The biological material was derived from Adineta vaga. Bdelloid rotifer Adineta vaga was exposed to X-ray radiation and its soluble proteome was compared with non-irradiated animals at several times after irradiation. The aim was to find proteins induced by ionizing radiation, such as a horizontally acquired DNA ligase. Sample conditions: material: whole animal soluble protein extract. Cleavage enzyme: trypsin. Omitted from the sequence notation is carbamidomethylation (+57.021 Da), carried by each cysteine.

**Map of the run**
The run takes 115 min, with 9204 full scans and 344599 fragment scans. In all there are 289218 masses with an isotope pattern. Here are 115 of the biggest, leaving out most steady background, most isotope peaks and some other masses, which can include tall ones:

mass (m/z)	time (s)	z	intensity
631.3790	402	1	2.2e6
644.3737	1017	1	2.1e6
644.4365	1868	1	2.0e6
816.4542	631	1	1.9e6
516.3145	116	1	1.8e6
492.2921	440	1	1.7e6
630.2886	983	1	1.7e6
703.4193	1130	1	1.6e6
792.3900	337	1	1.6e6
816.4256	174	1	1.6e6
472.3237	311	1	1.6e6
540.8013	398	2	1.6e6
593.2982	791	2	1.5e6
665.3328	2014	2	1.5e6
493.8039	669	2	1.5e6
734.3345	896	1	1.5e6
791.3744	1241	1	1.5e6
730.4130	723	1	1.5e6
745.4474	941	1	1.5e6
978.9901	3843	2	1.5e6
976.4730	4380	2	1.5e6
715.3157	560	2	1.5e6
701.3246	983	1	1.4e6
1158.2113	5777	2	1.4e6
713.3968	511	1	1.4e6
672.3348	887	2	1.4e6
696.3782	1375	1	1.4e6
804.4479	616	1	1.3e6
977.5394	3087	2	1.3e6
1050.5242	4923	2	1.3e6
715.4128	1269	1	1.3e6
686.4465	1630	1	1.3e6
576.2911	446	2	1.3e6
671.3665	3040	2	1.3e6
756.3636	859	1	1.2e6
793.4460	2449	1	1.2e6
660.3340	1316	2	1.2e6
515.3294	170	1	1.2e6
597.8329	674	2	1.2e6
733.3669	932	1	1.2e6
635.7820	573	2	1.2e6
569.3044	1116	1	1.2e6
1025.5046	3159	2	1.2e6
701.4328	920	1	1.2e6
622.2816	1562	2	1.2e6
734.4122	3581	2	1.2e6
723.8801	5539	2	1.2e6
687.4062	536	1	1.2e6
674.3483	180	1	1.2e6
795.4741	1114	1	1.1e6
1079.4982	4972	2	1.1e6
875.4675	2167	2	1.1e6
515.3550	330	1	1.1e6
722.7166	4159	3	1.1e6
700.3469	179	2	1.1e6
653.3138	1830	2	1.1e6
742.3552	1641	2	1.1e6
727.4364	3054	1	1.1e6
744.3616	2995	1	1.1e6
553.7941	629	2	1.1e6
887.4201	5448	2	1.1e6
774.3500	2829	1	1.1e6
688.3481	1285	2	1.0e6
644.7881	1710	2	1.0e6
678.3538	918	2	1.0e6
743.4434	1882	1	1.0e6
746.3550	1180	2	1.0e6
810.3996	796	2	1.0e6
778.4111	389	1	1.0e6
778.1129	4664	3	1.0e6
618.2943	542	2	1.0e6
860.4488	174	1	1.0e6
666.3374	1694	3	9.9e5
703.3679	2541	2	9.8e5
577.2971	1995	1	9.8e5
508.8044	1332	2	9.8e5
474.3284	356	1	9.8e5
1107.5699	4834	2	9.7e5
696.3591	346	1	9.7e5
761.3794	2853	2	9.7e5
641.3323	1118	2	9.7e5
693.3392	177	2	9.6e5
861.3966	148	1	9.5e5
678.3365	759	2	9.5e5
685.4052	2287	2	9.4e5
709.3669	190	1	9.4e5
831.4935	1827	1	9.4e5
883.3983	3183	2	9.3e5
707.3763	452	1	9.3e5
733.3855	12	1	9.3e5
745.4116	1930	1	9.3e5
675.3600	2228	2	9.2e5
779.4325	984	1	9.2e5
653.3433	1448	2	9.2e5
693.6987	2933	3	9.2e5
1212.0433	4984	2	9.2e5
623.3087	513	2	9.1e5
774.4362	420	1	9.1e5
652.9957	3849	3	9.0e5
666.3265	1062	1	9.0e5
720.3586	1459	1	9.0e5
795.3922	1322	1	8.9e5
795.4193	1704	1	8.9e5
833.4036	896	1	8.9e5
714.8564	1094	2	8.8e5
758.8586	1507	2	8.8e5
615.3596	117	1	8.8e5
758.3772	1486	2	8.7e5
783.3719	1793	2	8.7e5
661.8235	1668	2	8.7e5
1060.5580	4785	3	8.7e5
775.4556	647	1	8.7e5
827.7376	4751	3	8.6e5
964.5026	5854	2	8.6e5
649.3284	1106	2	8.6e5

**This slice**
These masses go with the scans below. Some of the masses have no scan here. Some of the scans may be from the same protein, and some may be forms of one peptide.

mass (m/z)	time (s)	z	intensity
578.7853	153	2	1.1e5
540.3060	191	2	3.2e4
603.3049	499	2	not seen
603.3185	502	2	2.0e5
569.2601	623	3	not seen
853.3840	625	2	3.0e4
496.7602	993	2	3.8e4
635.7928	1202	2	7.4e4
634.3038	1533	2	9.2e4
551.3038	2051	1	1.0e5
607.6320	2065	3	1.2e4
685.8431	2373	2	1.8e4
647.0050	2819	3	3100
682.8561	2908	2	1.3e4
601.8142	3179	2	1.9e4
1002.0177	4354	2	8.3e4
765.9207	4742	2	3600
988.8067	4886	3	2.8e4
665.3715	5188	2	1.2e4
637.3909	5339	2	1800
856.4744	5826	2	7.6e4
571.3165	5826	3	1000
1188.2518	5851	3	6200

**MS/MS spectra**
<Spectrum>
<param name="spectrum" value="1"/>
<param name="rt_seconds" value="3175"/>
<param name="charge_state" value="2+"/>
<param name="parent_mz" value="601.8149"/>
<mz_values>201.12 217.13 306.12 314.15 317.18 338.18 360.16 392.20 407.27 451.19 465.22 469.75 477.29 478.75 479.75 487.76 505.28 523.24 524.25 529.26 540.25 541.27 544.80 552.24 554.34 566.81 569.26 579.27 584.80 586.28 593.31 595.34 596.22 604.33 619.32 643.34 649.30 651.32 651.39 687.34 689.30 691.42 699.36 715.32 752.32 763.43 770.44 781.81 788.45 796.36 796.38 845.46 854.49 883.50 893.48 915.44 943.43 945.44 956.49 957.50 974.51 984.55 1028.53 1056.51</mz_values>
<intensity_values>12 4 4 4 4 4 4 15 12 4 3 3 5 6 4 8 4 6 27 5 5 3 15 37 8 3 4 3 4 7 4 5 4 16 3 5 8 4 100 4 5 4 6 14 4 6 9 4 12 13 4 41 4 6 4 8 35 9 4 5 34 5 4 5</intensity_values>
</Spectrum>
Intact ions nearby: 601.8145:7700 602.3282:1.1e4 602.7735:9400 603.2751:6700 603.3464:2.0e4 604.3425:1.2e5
Ranking:
#1 DLEGHPFFLK | confident, 99%
Source protein: Uncharacterized protein (IZO911_LOCUS20357, A0A818R574, Adineta steineri)
Interpreted peaks: 407.27: y3, 554.34: y4, 651.39: y5, 788.45: y6, 845.46: y7, 974.51: y8, 487.76: y8++, 552.24: b5, 649.30: b6, 796.36: b7, 943.43: b8, 1056.51: b9, 956.49: y8-H2O, 478.75: y8-H2O++, 201.12: a2, 524.25: a5, 915.44: a8, 1028.53: a9, 593.31: p-NH3++, 392.20: internal-PFF, 957.50: y8-H2O 13C

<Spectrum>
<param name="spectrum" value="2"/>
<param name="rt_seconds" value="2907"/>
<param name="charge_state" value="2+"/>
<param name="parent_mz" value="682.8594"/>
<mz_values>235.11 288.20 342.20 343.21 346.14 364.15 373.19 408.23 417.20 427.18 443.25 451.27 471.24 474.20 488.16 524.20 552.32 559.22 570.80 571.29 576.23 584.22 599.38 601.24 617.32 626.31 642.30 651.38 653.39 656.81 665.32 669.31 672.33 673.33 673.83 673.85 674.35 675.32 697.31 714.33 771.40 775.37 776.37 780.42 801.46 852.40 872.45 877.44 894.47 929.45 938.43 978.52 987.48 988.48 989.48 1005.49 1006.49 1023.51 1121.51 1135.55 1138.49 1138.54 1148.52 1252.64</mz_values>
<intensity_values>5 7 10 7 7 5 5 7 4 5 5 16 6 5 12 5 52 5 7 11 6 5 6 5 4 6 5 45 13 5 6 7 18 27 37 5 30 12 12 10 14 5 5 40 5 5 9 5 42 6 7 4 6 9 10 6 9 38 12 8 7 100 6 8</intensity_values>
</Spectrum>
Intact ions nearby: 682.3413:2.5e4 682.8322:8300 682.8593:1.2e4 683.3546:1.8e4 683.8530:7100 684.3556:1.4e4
Ranking:
#1 LIDENEVTYIR | confident, 99%
Source protein: Phytanoyl-CoA dioxygenase family protein (EDS130_LOCUS17630, A0A814KRU6, Adineta ricciae)
Interpreted peaks: 288.20: y2, 451.27: y3, 552.32: y4, 651.38: y5, 780.42: y6, 894.47: y7, 1023.51: y8, 1138.54: y9, 626.31: y10++, 342.20: b3, 471.24: b4, 714.33: b6, 877.44: y7-NH3, 1005.49: y8-H2O, 1006.49: y8-NH3, 1121.51: y9-NH3, 617.32: y10-H2O++, 697.31: b6-NH3, 443.25: a4, 673.85: p-H2O++, 674.35: p-NH3++, 488.16: internal-DENE

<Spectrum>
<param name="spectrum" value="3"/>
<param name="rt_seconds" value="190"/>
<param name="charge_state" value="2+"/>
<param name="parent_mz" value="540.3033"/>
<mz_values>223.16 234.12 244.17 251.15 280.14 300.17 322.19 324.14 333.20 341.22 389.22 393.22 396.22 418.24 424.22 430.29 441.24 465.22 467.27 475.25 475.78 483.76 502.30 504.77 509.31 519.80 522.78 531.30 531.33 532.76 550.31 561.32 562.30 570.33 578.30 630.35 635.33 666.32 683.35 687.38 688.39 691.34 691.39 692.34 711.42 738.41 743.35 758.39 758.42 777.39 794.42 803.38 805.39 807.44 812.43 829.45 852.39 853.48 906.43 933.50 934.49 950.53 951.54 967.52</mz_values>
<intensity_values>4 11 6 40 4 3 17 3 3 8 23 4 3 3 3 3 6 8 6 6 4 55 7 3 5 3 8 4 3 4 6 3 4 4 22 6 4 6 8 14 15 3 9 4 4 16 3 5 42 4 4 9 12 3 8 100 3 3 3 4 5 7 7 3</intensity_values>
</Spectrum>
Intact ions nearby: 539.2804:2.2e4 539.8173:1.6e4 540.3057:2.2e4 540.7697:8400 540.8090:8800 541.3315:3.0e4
Ranking:
#1 LHAAGQIGGQK | confident, 99%
Source protein: Uncharacterized protein (XAT740_LOCUS52183, A0A816D6U9, Adineta ricciae)
Interpreted peaks: 389.22: y4, 502.30: y5, 630.35: y6, 687.38: y7, 758.42: y8, 829.45: y9, 483.76: y10++, 251.15: b2, 322.19: b3, 393.22: b4, 578.30: b6, 691.39: b7, 933.50: b10, 812.43: y9-NH3, 475.25: y10-NH3++, 223.16: a2, 550.31: a6, 531.30: p-H2O++, 280.14: internal-HAA
Probable second peptide in the scan: KPATATPAPPK, charge 2, m/z 539.82; its peaks: 244.17: y2, 341.22: y3, 509.31: y5, 738.41: b8, 853.48: y9, 950.53: y10

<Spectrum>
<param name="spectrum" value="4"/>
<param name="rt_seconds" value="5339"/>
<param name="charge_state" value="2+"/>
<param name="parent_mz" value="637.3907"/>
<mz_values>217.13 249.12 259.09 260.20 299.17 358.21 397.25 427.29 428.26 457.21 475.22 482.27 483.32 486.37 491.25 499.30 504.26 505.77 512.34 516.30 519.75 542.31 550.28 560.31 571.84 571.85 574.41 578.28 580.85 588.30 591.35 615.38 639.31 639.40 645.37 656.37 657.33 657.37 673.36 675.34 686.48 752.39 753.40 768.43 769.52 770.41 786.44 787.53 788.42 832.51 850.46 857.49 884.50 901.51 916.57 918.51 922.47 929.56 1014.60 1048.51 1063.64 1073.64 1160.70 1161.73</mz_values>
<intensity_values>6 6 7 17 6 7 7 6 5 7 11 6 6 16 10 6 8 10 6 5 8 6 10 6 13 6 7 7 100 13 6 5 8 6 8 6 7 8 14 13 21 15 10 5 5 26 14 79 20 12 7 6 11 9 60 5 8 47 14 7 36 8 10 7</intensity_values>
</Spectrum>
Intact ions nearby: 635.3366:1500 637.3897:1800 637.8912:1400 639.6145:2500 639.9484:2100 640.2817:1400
Ranking:
#1 LPFETLSILLK | confident, 98%
Source protein: UBC core domain-containing protein (XAT740_LOCUS16158, A0A814KYA2, Adineta ricciae)
Interpreted peaks: 260.20: y2, 486.37: y4, 686.48: y6, 787.53: y7, 916.57: y8, 1063.64: y9, 1160.70: y10, 580.85: y10++, 358.21: b3, 588.30: b5, 788.42: b7, 901.51: b8, 769.52: y7-H2O, 571.84: y10-H2O++, 770.41: b7-H2O, 560.31: a5, 427.29: internal-LSIL, 475.22: internal-PFET, 675.34: internal-PFETLS

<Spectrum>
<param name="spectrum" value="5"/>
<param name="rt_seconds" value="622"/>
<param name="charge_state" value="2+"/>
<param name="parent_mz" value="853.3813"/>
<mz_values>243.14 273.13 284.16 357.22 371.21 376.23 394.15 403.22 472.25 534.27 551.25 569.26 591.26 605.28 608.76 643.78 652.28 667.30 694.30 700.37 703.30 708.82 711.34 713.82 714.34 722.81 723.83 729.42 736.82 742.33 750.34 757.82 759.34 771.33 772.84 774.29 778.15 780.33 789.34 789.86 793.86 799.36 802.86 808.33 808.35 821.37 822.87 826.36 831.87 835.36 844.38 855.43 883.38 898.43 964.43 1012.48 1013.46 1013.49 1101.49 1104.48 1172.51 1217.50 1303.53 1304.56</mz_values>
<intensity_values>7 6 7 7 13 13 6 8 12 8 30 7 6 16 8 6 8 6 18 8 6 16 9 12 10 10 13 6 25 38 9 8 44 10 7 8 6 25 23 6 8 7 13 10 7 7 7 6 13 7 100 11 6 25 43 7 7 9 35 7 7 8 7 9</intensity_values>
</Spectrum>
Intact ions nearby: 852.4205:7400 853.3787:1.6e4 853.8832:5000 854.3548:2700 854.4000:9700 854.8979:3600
Ranking: no peptide assigned

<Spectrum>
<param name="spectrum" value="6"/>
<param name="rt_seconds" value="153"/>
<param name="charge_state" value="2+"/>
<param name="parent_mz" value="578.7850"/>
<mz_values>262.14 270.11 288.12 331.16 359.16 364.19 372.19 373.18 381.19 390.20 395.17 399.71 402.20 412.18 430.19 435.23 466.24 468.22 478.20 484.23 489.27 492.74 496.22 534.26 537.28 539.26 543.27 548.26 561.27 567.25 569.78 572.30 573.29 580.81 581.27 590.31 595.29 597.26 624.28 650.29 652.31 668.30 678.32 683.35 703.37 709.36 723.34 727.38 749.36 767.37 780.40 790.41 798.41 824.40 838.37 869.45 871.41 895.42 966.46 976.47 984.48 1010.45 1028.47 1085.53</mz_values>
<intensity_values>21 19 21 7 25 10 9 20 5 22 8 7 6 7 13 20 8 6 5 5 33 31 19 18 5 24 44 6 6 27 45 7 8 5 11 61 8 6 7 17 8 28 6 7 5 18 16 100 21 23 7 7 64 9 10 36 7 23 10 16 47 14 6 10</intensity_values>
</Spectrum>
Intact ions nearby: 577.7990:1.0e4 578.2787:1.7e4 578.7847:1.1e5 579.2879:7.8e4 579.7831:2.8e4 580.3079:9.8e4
Ranking: no confident match

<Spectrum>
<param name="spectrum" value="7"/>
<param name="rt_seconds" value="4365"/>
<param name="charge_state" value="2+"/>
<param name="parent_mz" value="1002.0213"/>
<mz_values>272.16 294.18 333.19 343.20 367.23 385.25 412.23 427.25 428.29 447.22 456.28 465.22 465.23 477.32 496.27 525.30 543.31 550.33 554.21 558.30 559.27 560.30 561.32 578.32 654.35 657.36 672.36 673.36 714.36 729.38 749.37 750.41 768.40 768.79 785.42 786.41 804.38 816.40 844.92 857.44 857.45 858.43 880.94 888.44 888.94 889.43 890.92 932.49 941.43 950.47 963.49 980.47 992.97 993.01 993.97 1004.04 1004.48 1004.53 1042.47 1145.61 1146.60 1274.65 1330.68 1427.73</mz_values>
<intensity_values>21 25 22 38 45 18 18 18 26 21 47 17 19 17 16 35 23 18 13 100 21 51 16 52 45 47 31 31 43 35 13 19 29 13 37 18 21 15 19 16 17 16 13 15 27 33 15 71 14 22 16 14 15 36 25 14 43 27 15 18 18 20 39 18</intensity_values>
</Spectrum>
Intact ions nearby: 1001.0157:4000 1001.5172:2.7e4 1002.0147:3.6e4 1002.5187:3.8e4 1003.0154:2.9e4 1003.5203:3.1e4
Ranking:
#1 IISAASEGGANVFQVTYFK with an M+1 precursor | fairly confident, 90%
Source protein: Aspartate--tRNA ligase, cytoplasmic (EDS130_LOCUS21178, A0A814QS30, Adineta ricciae)
Interpreted peaks: 294.18: y2, 558.30: y4, 657.36: y5, 785.42: y6, 932.49: y7, 1145.61: y9, 1330.68: y12, 844.92: y16++, 888.44: y17++, 385.25: b4, 456.28: b5, 543.31: b6, 672.36: b7, 729.38: b8, 786.41: b9, 857.44: b10, 367.23: b4-H2O, 525.30: b6-H2O, 654.35: b7-H2O, 768.40: b9-H2O, 1427.73: b15-NH3, 993.01: p-NH3++, 343.20: internal-ISAA, 673.36: b7 13C, 888.94: y17++ 13C, 889.43: y17++ 13C2

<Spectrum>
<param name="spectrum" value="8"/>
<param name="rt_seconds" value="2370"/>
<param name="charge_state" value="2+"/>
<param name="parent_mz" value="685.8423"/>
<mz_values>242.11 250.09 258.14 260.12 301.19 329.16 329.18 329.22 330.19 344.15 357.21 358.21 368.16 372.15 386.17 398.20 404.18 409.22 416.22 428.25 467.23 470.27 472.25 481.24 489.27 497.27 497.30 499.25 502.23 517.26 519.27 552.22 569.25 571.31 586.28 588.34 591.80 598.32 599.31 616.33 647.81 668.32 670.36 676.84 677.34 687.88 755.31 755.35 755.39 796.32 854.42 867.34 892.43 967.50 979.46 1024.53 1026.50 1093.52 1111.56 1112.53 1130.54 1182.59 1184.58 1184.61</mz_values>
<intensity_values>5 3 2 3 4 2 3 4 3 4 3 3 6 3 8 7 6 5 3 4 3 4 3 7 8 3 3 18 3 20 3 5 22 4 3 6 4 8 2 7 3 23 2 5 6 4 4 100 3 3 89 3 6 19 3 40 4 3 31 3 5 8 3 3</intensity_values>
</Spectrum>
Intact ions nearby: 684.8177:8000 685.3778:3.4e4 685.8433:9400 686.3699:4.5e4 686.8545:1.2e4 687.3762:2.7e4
Ranking:
#1 TSASGLVSVCYAR | leaning, 75%
Interpreted peaks: 409.22: y3, 569.25: y4, 668.32: y5, 755.35: y6, 854.42: y7, 967.50: y8, 1024.53: y9, 1111.56: y10, 1182.59: y11, 591.80: y11++, 260.12: b3, 404.18: b5, 517.26: b6, 616.33: b7, 552.22: y4-NH3, 242.11: b3-H2O, 386.17: b5-H2O, 499.25: b6-H2O, 598.32: b7-H2O, 489.27: a6, 588.34: a7, 676.84: p-H2O++, 258.14: internal-SGL, 329.18: internal-ASGL, 357.21: internal-SGLV, 677.34: p-H2O++ 13C

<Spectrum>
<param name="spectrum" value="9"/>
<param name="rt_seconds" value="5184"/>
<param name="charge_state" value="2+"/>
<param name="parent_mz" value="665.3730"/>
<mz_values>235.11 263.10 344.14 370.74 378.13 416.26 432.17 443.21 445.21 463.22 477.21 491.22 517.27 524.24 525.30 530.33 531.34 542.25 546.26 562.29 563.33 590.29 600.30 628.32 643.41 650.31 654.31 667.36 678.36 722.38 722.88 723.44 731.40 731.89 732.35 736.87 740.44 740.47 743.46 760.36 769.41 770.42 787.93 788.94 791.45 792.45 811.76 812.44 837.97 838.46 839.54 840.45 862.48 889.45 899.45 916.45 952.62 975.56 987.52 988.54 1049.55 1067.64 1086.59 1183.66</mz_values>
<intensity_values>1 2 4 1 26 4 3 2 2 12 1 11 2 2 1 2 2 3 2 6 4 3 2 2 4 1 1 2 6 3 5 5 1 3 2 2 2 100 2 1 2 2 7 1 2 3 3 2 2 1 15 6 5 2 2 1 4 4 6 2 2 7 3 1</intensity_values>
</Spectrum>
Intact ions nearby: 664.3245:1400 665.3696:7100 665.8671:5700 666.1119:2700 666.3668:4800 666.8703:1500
Ranking:
#1 FDDLLPILVER | doubtful, 30%
Source protein: Methyltransferase FkbM domain-containing protein (VCS650_LOCUS16488, A0A814J8A4, Adineta steineri), if the peptide is right
Interpreted peaks: 839.54: y7, 952.62: y8, 1067.64: y9, 263.10: b2, 378.13: b3, 491.22: b4, 235.11: a2, 463.22: a4, 344.14: internal-DDL
Probable second peptide in the scan: VKPSLDEAFVIQDDKLALDFIGAR, charge 4, m/z 665.86; its peaks: 416.26: y4, 563.33: y5, 678.36: y6, 769.41: b7, 791.45: y7, 840.45: b8, 862.48: y8, 975.56: y9, 987.52: b9, 1086.59: b10

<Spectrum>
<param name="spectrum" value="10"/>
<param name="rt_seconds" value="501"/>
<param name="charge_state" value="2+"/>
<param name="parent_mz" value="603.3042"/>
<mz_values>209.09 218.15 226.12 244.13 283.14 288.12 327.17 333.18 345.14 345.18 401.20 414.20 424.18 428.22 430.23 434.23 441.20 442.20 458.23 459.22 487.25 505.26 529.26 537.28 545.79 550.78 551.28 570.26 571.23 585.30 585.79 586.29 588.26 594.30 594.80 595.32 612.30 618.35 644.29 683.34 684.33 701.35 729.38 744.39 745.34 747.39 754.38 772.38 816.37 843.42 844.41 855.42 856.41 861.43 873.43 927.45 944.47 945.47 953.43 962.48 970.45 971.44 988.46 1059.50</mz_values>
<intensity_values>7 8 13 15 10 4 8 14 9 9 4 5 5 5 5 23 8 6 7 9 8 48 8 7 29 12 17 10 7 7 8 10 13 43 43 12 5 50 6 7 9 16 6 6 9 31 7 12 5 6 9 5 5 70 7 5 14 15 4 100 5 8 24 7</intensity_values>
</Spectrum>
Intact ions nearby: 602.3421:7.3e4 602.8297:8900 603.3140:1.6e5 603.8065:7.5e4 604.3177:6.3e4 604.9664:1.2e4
Ranking: no reliable match

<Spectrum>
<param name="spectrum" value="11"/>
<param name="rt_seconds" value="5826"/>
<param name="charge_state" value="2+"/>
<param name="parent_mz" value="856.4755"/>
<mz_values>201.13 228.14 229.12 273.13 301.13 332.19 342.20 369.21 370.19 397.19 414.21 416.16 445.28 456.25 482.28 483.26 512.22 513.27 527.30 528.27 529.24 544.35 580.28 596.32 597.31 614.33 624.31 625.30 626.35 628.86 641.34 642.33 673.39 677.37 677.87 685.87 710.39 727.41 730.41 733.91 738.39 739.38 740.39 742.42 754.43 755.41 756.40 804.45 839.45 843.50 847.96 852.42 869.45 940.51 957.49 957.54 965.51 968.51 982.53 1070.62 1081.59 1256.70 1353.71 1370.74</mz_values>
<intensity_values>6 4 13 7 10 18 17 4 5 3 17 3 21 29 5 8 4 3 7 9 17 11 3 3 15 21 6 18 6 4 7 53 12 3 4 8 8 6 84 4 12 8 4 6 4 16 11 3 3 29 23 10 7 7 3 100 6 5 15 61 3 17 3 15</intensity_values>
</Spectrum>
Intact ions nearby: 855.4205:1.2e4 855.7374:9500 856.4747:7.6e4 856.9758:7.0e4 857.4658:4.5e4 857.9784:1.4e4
Ranking:
#1 DLINWINIGEVLGQK | confident, 99%
Source protein: Uncharacterized protein (EDS130_LOCUS20749, A0A816DHC8, Adineta ricciae)
Interpreted peaks: 332.19: y3, 445.28: y4, 544.35: y5, 673.39: y6, 730.41: y7, 843.50: y8, 957.54: y9, 1070.62: y10, 1256.70: y11, 628.86: y11++, 1370.74: y12, 685.87: y12++, 742.42: y13++, 229.12: b2, 342.20: b3, 456.25: b4, 642.33: b5, 755.41: b6, 869.45: b7, 982.53: b8, 940.51: y9-NH3, 527.30: y10-NH3++, 1353.71: y12-NH3, 677.37: y12-NH3++, 733.91: y13-NH3++, 624.31: b5-H2O, 625.30: b5-NH3, 738.39: b6-NH3, 852.42: b7-NH3, 965.51: b8-NH3, 201.13: a2, 614.33: a5, 727.41: a6, 847.96: p-NH3++, 228.14: internal-IN, 273.13: internal-NW-CO, 301.13: internal-NW, 414.21: internal-INW, 677.87: y12-NH3++ 13C

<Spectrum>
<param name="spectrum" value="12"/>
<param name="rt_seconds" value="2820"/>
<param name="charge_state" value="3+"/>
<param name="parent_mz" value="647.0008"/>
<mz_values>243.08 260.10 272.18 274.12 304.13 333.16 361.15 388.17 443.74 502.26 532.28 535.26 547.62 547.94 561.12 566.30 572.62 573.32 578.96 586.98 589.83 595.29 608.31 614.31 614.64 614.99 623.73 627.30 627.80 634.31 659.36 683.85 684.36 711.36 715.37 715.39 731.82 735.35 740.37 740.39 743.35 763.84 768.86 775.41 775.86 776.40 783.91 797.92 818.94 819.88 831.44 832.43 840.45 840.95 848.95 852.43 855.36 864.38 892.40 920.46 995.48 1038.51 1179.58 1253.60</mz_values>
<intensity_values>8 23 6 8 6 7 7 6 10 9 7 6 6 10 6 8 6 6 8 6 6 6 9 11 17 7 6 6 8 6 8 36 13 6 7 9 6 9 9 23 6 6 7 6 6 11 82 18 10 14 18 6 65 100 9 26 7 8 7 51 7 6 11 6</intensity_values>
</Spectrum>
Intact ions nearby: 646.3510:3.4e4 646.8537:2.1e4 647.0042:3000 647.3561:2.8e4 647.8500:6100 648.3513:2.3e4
Ranking:
#1 VCLSILNTWHGRPEEK | confident, 99%
Source protein: UBC core domain-containing protein (XAT740_LOCUS16158, A0A814KYA2, Adineta ricciae)
Interpreted peaks: 502.26: y4, 715.37: y6, 852.43: y7, 1038.51: y8, 1253.60: y10, 627.30: y10++, 683.85: y11++, 740.39: y12++, 783.91: y13++, 840.45: y14++, 920.46: y15++, 260.10: b2, 832.43: b14++, 388.17: y3-NH3, 831.44: y14-H2O++, 274.12: internal-CL, 361.15: internal-CLS, 627.80: y10++ 13C, 840.95: y14++ 13C

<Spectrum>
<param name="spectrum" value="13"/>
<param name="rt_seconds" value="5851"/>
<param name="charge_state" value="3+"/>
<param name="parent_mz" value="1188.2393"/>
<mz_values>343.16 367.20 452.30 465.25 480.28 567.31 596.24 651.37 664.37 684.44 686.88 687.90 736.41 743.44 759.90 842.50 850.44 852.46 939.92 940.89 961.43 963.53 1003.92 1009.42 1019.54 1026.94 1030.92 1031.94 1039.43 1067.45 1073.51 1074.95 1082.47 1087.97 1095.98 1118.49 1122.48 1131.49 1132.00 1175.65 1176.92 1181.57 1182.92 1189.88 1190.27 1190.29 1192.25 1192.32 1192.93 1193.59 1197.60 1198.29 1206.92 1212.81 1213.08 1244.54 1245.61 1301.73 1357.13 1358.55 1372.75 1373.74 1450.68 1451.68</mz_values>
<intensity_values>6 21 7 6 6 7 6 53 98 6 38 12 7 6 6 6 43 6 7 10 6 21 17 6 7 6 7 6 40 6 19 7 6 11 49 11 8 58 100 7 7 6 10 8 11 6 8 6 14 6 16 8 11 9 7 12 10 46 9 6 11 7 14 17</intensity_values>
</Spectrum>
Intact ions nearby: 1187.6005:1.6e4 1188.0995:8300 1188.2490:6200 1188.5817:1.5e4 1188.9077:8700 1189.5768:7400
Ranking:
#1 EHGNFFDLLSEDTDDREAVAPQLLWPSIYGK | fairly confident, 90%
Source protein: Phytanoyl-CoA dioxygenase family protein (EDS130_LOCUS17630, A0A814KRU6, Adineta ricciae)
Interpreted peaks: 367.20: y3, 480.28: y4, 567.31: y5, 664.37: y6, 850.44: y7, 963.53: y8, 1301.73: y11, 651.37: y11++, 1372.75: y12, 686.88: y12++, 736.41: y13++, 1245.61: y22++, 1073.51: b9, 1095.98: b19++, 1131.49: b20++, 1357.13: b24++, 1193.59: y21-NH3++, 1122.48: b20-H2O++, 1132.00: b20++ 13C

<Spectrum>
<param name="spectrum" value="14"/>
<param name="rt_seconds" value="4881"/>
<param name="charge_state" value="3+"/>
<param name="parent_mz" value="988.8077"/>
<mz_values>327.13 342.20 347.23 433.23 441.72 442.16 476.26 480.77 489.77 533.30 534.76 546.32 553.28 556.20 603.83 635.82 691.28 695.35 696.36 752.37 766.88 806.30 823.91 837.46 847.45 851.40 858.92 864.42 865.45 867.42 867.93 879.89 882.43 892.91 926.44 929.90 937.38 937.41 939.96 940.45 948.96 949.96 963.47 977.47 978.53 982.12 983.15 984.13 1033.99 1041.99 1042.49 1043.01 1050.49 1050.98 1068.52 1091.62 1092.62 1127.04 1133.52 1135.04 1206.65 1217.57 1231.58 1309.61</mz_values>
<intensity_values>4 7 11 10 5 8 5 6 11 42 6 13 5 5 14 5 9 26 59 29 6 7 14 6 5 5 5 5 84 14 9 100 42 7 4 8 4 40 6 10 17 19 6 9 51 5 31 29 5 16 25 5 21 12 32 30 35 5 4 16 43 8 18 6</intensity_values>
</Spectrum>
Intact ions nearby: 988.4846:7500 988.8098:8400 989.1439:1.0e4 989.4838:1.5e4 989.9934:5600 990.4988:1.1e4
Ranking:
#1 SIQSHAAGILIDPNDNSYWWYGESLK | confident, 99%
Source protein: Uncharacterized protein (EDS130_LOCUS20749, A0A816DHC8, Adineta ricciae)
Interpreted peaks: 347.23: y3, 476.26: y4, 533.30: y5, 696.36: y6, 882.43: y7, 441.72: y7++, 1068.52: y8, 534.76: y8++, 1231.58: y9, 879.89: y14++, 937.41: y15++, 1050.49: y17++, 553.28: b5, 695.35: b7, 752.37: b8, 865.45: b9, 433.23: b9++, 978.53: b10, 489.77: b10++, 1091.62: b11, 546.32: b11++, 1206.65: b12, 603.83: b12++, 766.88: b15++, 823.91: b16++, 867.42: b17++, 948.96: b18++, 1041.99: b19++, 1135.04: b20++, 1309.61: b23++, 864.42: y7-H2O, 1127.04: y19-NH3++, 847.45: b9-H2O, 480.77: b10-H2O++, 858.92: b17-NH3++, 939.96: b18-H2O++, 940.45: b18-NH3++, 837.46: a9, 983.15: p-NH3+++, 327.13: internal-DPN, 342.20: internal-LID, 442.16: internal-DPND, 1042.49: b19++ 13C, 1092.62: b11 13C

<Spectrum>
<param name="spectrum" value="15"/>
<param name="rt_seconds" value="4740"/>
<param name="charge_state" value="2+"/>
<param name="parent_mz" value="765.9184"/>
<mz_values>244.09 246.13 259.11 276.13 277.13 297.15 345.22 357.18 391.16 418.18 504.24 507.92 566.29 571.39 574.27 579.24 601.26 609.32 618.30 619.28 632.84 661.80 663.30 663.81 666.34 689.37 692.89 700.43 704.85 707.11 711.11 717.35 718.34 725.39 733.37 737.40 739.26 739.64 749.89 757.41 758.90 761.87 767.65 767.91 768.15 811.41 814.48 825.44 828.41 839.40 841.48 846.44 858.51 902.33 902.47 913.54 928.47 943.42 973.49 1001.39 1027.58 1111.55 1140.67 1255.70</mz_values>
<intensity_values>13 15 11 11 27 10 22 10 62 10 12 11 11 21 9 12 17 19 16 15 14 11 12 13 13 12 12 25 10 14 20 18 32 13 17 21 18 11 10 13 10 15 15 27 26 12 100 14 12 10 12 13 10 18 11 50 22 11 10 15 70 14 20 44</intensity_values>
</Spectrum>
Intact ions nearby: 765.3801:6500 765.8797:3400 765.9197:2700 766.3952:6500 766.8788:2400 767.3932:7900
Ranking:
#1 FQDLNVNELLLGR | confident, 99%
Source protein: Uncharacterized protein (IZO911_LOCUS2001, A0A813MJY1, Adineta steineri)
Interpreted peaks: 345.22: y3, 571.39: y5, 700.43: y6, 814.48: y7, 913.54: y8, 1027.58: y9, 1140.67: y10, 1255.70: y11, 276.13: b2, 391.16: b3, 504.24: b4, 618.30: b5, 717.35: b6, 259.11: b2-NH3, 601.26: b5-NH3, 943.42: b8-NH3, 757.41: p-NH3++, 244.09: internal-QD, 357.18: internal-QDL

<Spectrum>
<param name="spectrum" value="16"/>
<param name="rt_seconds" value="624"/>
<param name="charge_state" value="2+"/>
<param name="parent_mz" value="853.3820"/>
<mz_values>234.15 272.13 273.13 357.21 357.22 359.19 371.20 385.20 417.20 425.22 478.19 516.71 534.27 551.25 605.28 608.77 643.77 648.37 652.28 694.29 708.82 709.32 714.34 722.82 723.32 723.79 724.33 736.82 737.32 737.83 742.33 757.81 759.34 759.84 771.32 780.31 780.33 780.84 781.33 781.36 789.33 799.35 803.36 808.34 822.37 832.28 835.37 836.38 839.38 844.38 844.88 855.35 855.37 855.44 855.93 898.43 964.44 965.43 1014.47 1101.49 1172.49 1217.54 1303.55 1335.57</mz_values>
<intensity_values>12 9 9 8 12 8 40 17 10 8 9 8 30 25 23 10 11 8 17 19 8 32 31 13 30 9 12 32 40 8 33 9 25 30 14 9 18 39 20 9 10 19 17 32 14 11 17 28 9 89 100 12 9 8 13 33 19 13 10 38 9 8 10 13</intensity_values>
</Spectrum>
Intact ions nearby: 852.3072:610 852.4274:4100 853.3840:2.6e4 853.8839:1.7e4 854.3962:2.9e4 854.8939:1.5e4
Ranking: none found

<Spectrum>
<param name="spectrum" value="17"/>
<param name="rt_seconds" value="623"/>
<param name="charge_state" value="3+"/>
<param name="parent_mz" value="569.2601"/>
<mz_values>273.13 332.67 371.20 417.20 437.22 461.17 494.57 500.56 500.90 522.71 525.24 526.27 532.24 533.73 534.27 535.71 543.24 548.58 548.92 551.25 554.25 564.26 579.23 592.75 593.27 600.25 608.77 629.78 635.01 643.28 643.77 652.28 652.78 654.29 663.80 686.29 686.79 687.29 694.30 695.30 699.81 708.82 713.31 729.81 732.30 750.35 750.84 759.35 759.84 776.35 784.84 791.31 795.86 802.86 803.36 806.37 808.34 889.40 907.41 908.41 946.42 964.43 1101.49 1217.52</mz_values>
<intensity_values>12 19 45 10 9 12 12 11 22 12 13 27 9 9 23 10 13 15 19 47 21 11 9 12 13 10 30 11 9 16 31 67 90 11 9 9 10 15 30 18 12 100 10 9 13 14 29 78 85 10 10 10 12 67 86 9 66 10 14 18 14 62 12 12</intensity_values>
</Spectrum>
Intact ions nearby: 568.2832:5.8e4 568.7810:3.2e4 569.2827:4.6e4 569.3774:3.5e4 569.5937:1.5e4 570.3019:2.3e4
Ranking: no peptide assigned

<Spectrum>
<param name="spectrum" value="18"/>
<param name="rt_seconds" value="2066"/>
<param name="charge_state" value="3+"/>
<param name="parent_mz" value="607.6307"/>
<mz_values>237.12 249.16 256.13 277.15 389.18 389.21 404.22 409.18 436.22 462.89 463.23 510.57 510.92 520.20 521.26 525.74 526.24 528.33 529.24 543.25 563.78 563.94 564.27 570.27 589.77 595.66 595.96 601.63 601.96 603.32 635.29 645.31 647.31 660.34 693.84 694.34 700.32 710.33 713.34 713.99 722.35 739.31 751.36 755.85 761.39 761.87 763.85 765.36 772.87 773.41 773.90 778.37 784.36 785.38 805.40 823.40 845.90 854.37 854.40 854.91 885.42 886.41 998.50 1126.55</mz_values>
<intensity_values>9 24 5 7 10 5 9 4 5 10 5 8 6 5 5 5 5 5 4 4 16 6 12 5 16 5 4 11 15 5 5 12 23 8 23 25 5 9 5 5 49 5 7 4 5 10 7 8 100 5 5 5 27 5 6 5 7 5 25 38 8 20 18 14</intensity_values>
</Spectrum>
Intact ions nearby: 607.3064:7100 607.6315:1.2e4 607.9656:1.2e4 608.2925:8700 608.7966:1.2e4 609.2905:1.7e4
Ranking: no reliable match

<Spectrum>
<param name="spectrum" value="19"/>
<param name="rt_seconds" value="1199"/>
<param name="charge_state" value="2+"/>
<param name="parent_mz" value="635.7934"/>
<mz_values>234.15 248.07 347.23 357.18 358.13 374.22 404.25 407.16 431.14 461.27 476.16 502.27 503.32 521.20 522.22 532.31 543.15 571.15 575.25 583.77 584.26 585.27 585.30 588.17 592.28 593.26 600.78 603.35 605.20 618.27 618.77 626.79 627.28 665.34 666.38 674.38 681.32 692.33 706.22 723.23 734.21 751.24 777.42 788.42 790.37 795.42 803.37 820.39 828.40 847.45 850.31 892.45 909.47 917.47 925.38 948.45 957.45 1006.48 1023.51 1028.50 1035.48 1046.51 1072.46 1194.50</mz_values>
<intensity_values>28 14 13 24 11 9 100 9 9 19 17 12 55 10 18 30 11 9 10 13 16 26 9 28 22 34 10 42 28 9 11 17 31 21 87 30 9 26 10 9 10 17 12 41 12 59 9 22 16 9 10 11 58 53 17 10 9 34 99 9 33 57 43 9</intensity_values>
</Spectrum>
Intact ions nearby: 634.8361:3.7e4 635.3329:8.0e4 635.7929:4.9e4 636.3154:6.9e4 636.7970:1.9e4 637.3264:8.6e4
Ranking:
#1 SCNNEYVGISK | confident, 99%
Source protein: Uncharacterized protein (EDS130_LOCUS20749, A0A816DHC8, Adineta ricciae)
Interpreted peaks: 234.15: y2, 347.23: y3, 404.25: y4, 503.32: y5, 666.38: y6, 795.42: y7, 909.47: y8, 1023.51: y9, 592.28: y10++, 248.07: b2, 476.16: b4, 605.20: b5, 777.42: y7-H2O, 892.45: y8-NH3, 1006.48: y9-NH3, 583.77: y10-NH3++, 588.17: b5-NH3, 751.24: b6-NH3, 850.31: b7-NH3, 626.79: p-H2O++, 627.28: p-NH3++, 358.13: internal-NNE, 407.16: internal-NEY, 521.20: internal-NNEY

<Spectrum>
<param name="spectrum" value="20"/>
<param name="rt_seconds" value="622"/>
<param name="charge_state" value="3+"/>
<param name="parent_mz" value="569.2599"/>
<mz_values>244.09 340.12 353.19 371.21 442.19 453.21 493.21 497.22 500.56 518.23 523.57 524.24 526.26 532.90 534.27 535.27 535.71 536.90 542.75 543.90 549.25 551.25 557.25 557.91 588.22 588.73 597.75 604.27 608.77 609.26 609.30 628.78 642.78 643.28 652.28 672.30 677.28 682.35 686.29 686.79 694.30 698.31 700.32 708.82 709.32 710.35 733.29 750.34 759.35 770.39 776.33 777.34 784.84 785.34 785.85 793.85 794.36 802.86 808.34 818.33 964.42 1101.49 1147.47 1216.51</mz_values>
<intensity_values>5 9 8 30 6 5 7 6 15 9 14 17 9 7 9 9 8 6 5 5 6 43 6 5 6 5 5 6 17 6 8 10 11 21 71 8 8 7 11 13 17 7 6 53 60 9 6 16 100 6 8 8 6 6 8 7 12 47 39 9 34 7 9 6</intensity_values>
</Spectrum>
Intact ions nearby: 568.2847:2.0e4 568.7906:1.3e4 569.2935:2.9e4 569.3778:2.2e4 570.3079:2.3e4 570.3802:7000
Ranking: no reliable match

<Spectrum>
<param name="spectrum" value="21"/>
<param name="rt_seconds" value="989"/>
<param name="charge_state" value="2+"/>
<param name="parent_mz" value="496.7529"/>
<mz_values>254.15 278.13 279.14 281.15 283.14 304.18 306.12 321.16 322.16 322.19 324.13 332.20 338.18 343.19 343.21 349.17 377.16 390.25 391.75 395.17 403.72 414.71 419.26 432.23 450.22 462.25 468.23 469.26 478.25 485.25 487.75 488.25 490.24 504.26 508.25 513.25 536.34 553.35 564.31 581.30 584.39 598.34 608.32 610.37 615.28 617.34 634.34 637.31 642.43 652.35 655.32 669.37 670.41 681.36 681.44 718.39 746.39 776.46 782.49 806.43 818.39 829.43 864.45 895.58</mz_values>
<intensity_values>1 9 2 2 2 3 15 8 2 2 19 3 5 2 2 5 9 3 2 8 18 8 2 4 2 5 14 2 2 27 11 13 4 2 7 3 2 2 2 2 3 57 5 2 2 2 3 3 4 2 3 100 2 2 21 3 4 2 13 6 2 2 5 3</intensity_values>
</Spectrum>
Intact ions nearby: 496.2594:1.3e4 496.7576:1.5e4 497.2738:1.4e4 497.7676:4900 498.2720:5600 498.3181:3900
Ranking:
#1 EGHAIFYR | confident, 99%
Source protein: Uncharacterized protein (EDS130_LOCUS20749, A0A816DHC8, Adineta ricciae)
Interpreted peaks: 338.18: y2, 485.25: y3, 598.34: y4, 669.37: y5, 806.43: y6, 403.72: y6++, 432.23: y7++, 324.13: b3, 395.17: b4, 508.25: b5, 655.32: b6, 818.39: b7, 321.16: y2-NH3, 468.23: y3-NH3, 581.30: y4-NH3, 652.35: y5-NH3, 306.12: b3-H2O, 377.16: b4-H2O, 490.24: b5-H2O, 637.31: b6-H2O, 487.75: p-H2O++, 322.19: internal-HAI, 469.26: internal-HAIF, 488.25: p-H2O++ 13C

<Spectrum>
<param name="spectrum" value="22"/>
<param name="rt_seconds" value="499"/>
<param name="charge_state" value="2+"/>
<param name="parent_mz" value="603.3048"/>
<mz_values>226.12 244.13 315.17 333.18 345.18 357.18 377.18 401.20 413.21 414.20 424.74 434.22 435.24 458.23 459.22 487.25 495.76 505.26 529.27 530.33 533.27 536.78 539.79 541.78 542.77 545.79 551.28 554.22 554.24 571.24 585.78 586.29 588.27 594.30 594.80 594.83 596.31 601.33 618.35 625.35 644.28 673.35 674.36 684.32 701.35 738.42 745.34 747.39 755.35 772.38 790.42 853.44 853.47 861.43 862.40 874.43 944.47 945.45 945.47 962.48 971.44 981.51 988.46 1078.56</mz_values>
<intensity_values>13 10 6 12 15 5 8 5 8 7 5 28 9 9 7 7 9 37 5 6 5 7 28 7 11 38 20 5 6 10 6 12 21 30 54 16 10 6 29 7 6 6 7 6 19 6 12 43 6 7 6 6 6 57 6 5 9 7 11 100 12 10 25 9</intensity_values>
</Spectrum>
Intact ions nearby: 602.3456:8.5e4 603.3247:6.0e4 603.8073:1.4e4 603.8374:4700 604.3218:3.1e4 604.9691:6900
Ranking: unidentified

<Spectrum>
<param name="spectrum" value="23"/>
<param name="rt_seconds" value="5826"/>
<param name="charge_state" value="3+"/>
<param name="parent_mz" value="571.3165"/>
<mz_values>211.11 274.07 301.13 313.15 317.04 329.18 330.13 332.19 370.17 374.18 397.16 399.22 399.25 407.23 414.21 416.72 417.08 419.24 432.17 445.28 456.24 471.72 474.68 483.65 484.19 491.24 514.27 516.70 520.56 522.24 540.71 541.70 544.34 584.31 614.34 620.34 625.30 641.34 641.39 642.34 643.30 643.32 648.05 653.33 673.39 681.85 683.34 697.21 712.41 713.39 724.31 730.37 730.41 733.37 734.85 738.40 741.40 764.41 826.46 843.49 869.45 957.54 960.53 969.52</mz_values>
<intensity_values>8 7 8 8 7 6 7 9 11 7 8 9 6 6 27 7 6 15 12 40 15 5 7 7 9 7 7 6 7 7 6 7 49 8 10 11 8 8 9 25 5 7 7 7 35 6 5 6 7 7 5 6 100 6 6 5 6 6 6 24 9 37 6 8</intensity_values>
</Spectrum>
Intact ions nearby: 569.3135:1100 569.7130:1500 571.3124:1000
The same neutral mass as scan 11, in a different charge state and at about the same time. The peaks in common include scan 11's b7, y3, y4, y5, y6, y7, y8 and y9.
Ranking:
#1 DLINWINIGEVLGQK | confident, 99%
Source protein: Uncharacterized protein (EDS130_LOCUS20749, A0A816DHC8, Adineta ricciae)
Interpreted peaks: 332.19: y3, 445.28: y4, 544.34: y5, 673.39: y6, 730.41: y7, 843.49: y8, 957.54: y9, 456.24: b4, 869.45: b7, 713.39: y7-NH3, 826.46: y8-NH3, 620.34: y11-NH3++, 211.11: b2-H2O, 625.30: b5-NH3, 301.13: internal-NW, 414.21: internal-INW

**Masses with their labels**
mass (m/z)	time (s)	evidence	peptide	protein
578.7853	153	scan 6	not assigned	-
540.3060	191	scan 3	LHAAGQIGGQK	Uncharacterized protein (A0A816D6U9)
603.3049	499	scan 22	not assigned	-
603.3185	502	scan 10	not assigned	-
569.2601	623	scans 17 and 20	not assigned	-
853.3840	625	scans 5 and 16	not assigned	-
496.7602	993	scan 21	EGHAIFYR	Uncharacterized protein (A0A816DHC8)
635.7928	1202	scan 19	SCNNEYVGISK	Uncharacterized protein (A0A816DHC8)
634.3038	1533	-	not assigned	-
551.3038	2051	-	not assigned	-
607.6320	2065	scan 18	not assigned	-
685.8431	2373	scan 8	TSASGLVSVCYAR (uncertain)	-
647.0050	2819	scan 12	VCLSILNTWHGRPEEK	UBC core domain-containing protein (A0A814KYA2)
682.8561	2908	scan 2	LIDENEVTYIR	Phytanoyl-CoA dioxygenase family protein (A0A814KRU6)
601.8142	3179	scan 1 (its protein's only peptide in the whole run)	DLEGHPFFLK	Uncharacterized protein (A0A818R574) (rests on one peptide)
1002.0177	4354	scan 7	IISAASEGGANVFQVTYFK with an M+1 precursor	Aspartate--tRNA ligase, cytoplasmic (A0A814QS30)
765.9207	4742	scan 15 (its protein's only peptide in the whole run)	FQDLNVNELLLGR	Uncharacterized protein (A0A813MJY1) (rests on one peptide)
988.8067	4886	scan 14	SIQSHAAGILIDPNDNSYWWYGESLK	Uncharacterized protein (A0A816DHC8)
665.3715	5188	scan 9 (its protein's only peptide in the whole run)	FDDLLPILVER (only a guess)	Methyltransferase FkbM domain-containing protein (A0A814J8A4), if the peptide is right (rests on one peptide)
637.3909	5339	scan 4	LPFETLSILLK	UBC core domain-containing protein (A0A814KYA2)
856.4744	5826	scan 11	DLINWINIGEVLGQK	Uncharacterized protein (A0A816DHC8)
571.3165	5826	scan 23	DLINWINIGEVLGQK	Uncharacterized protein (A0A816DHC8)
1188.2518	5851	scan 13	EHGNFFDLLSEDTDDREAVAPQLLWPSIYGK	Phytanoyl-CoA dioxygenase family protein (A0A814KRU6)

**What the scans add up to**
- Scans 2 and 13: 2 peptides of Phytanoyl-CoA dioxygenase family protein (EDS130_LOCUS17630, A0A814KRU6, Adineta ricciae). These scans cover residues 49-59 and 73-103 of its 297 residues.
- Scans 4 and 12: 2 peptides of UBC core domain-containing protein (XAT740_LOCUS16158, A0A814KYA2, Adineta ricciae). These scans cover residues 3702-3712 and 4141-4156 of its 4483 residues.
- Scans 11, 14, 19, 21 and 23: 4 peptides of Uncharacterized protein (EDS130_LOCUS20749, A0A816DHC8, Adineta ricciae). These scans cover residues 39-64, 80-94, 184-194 and 214-221 of its 332 residues.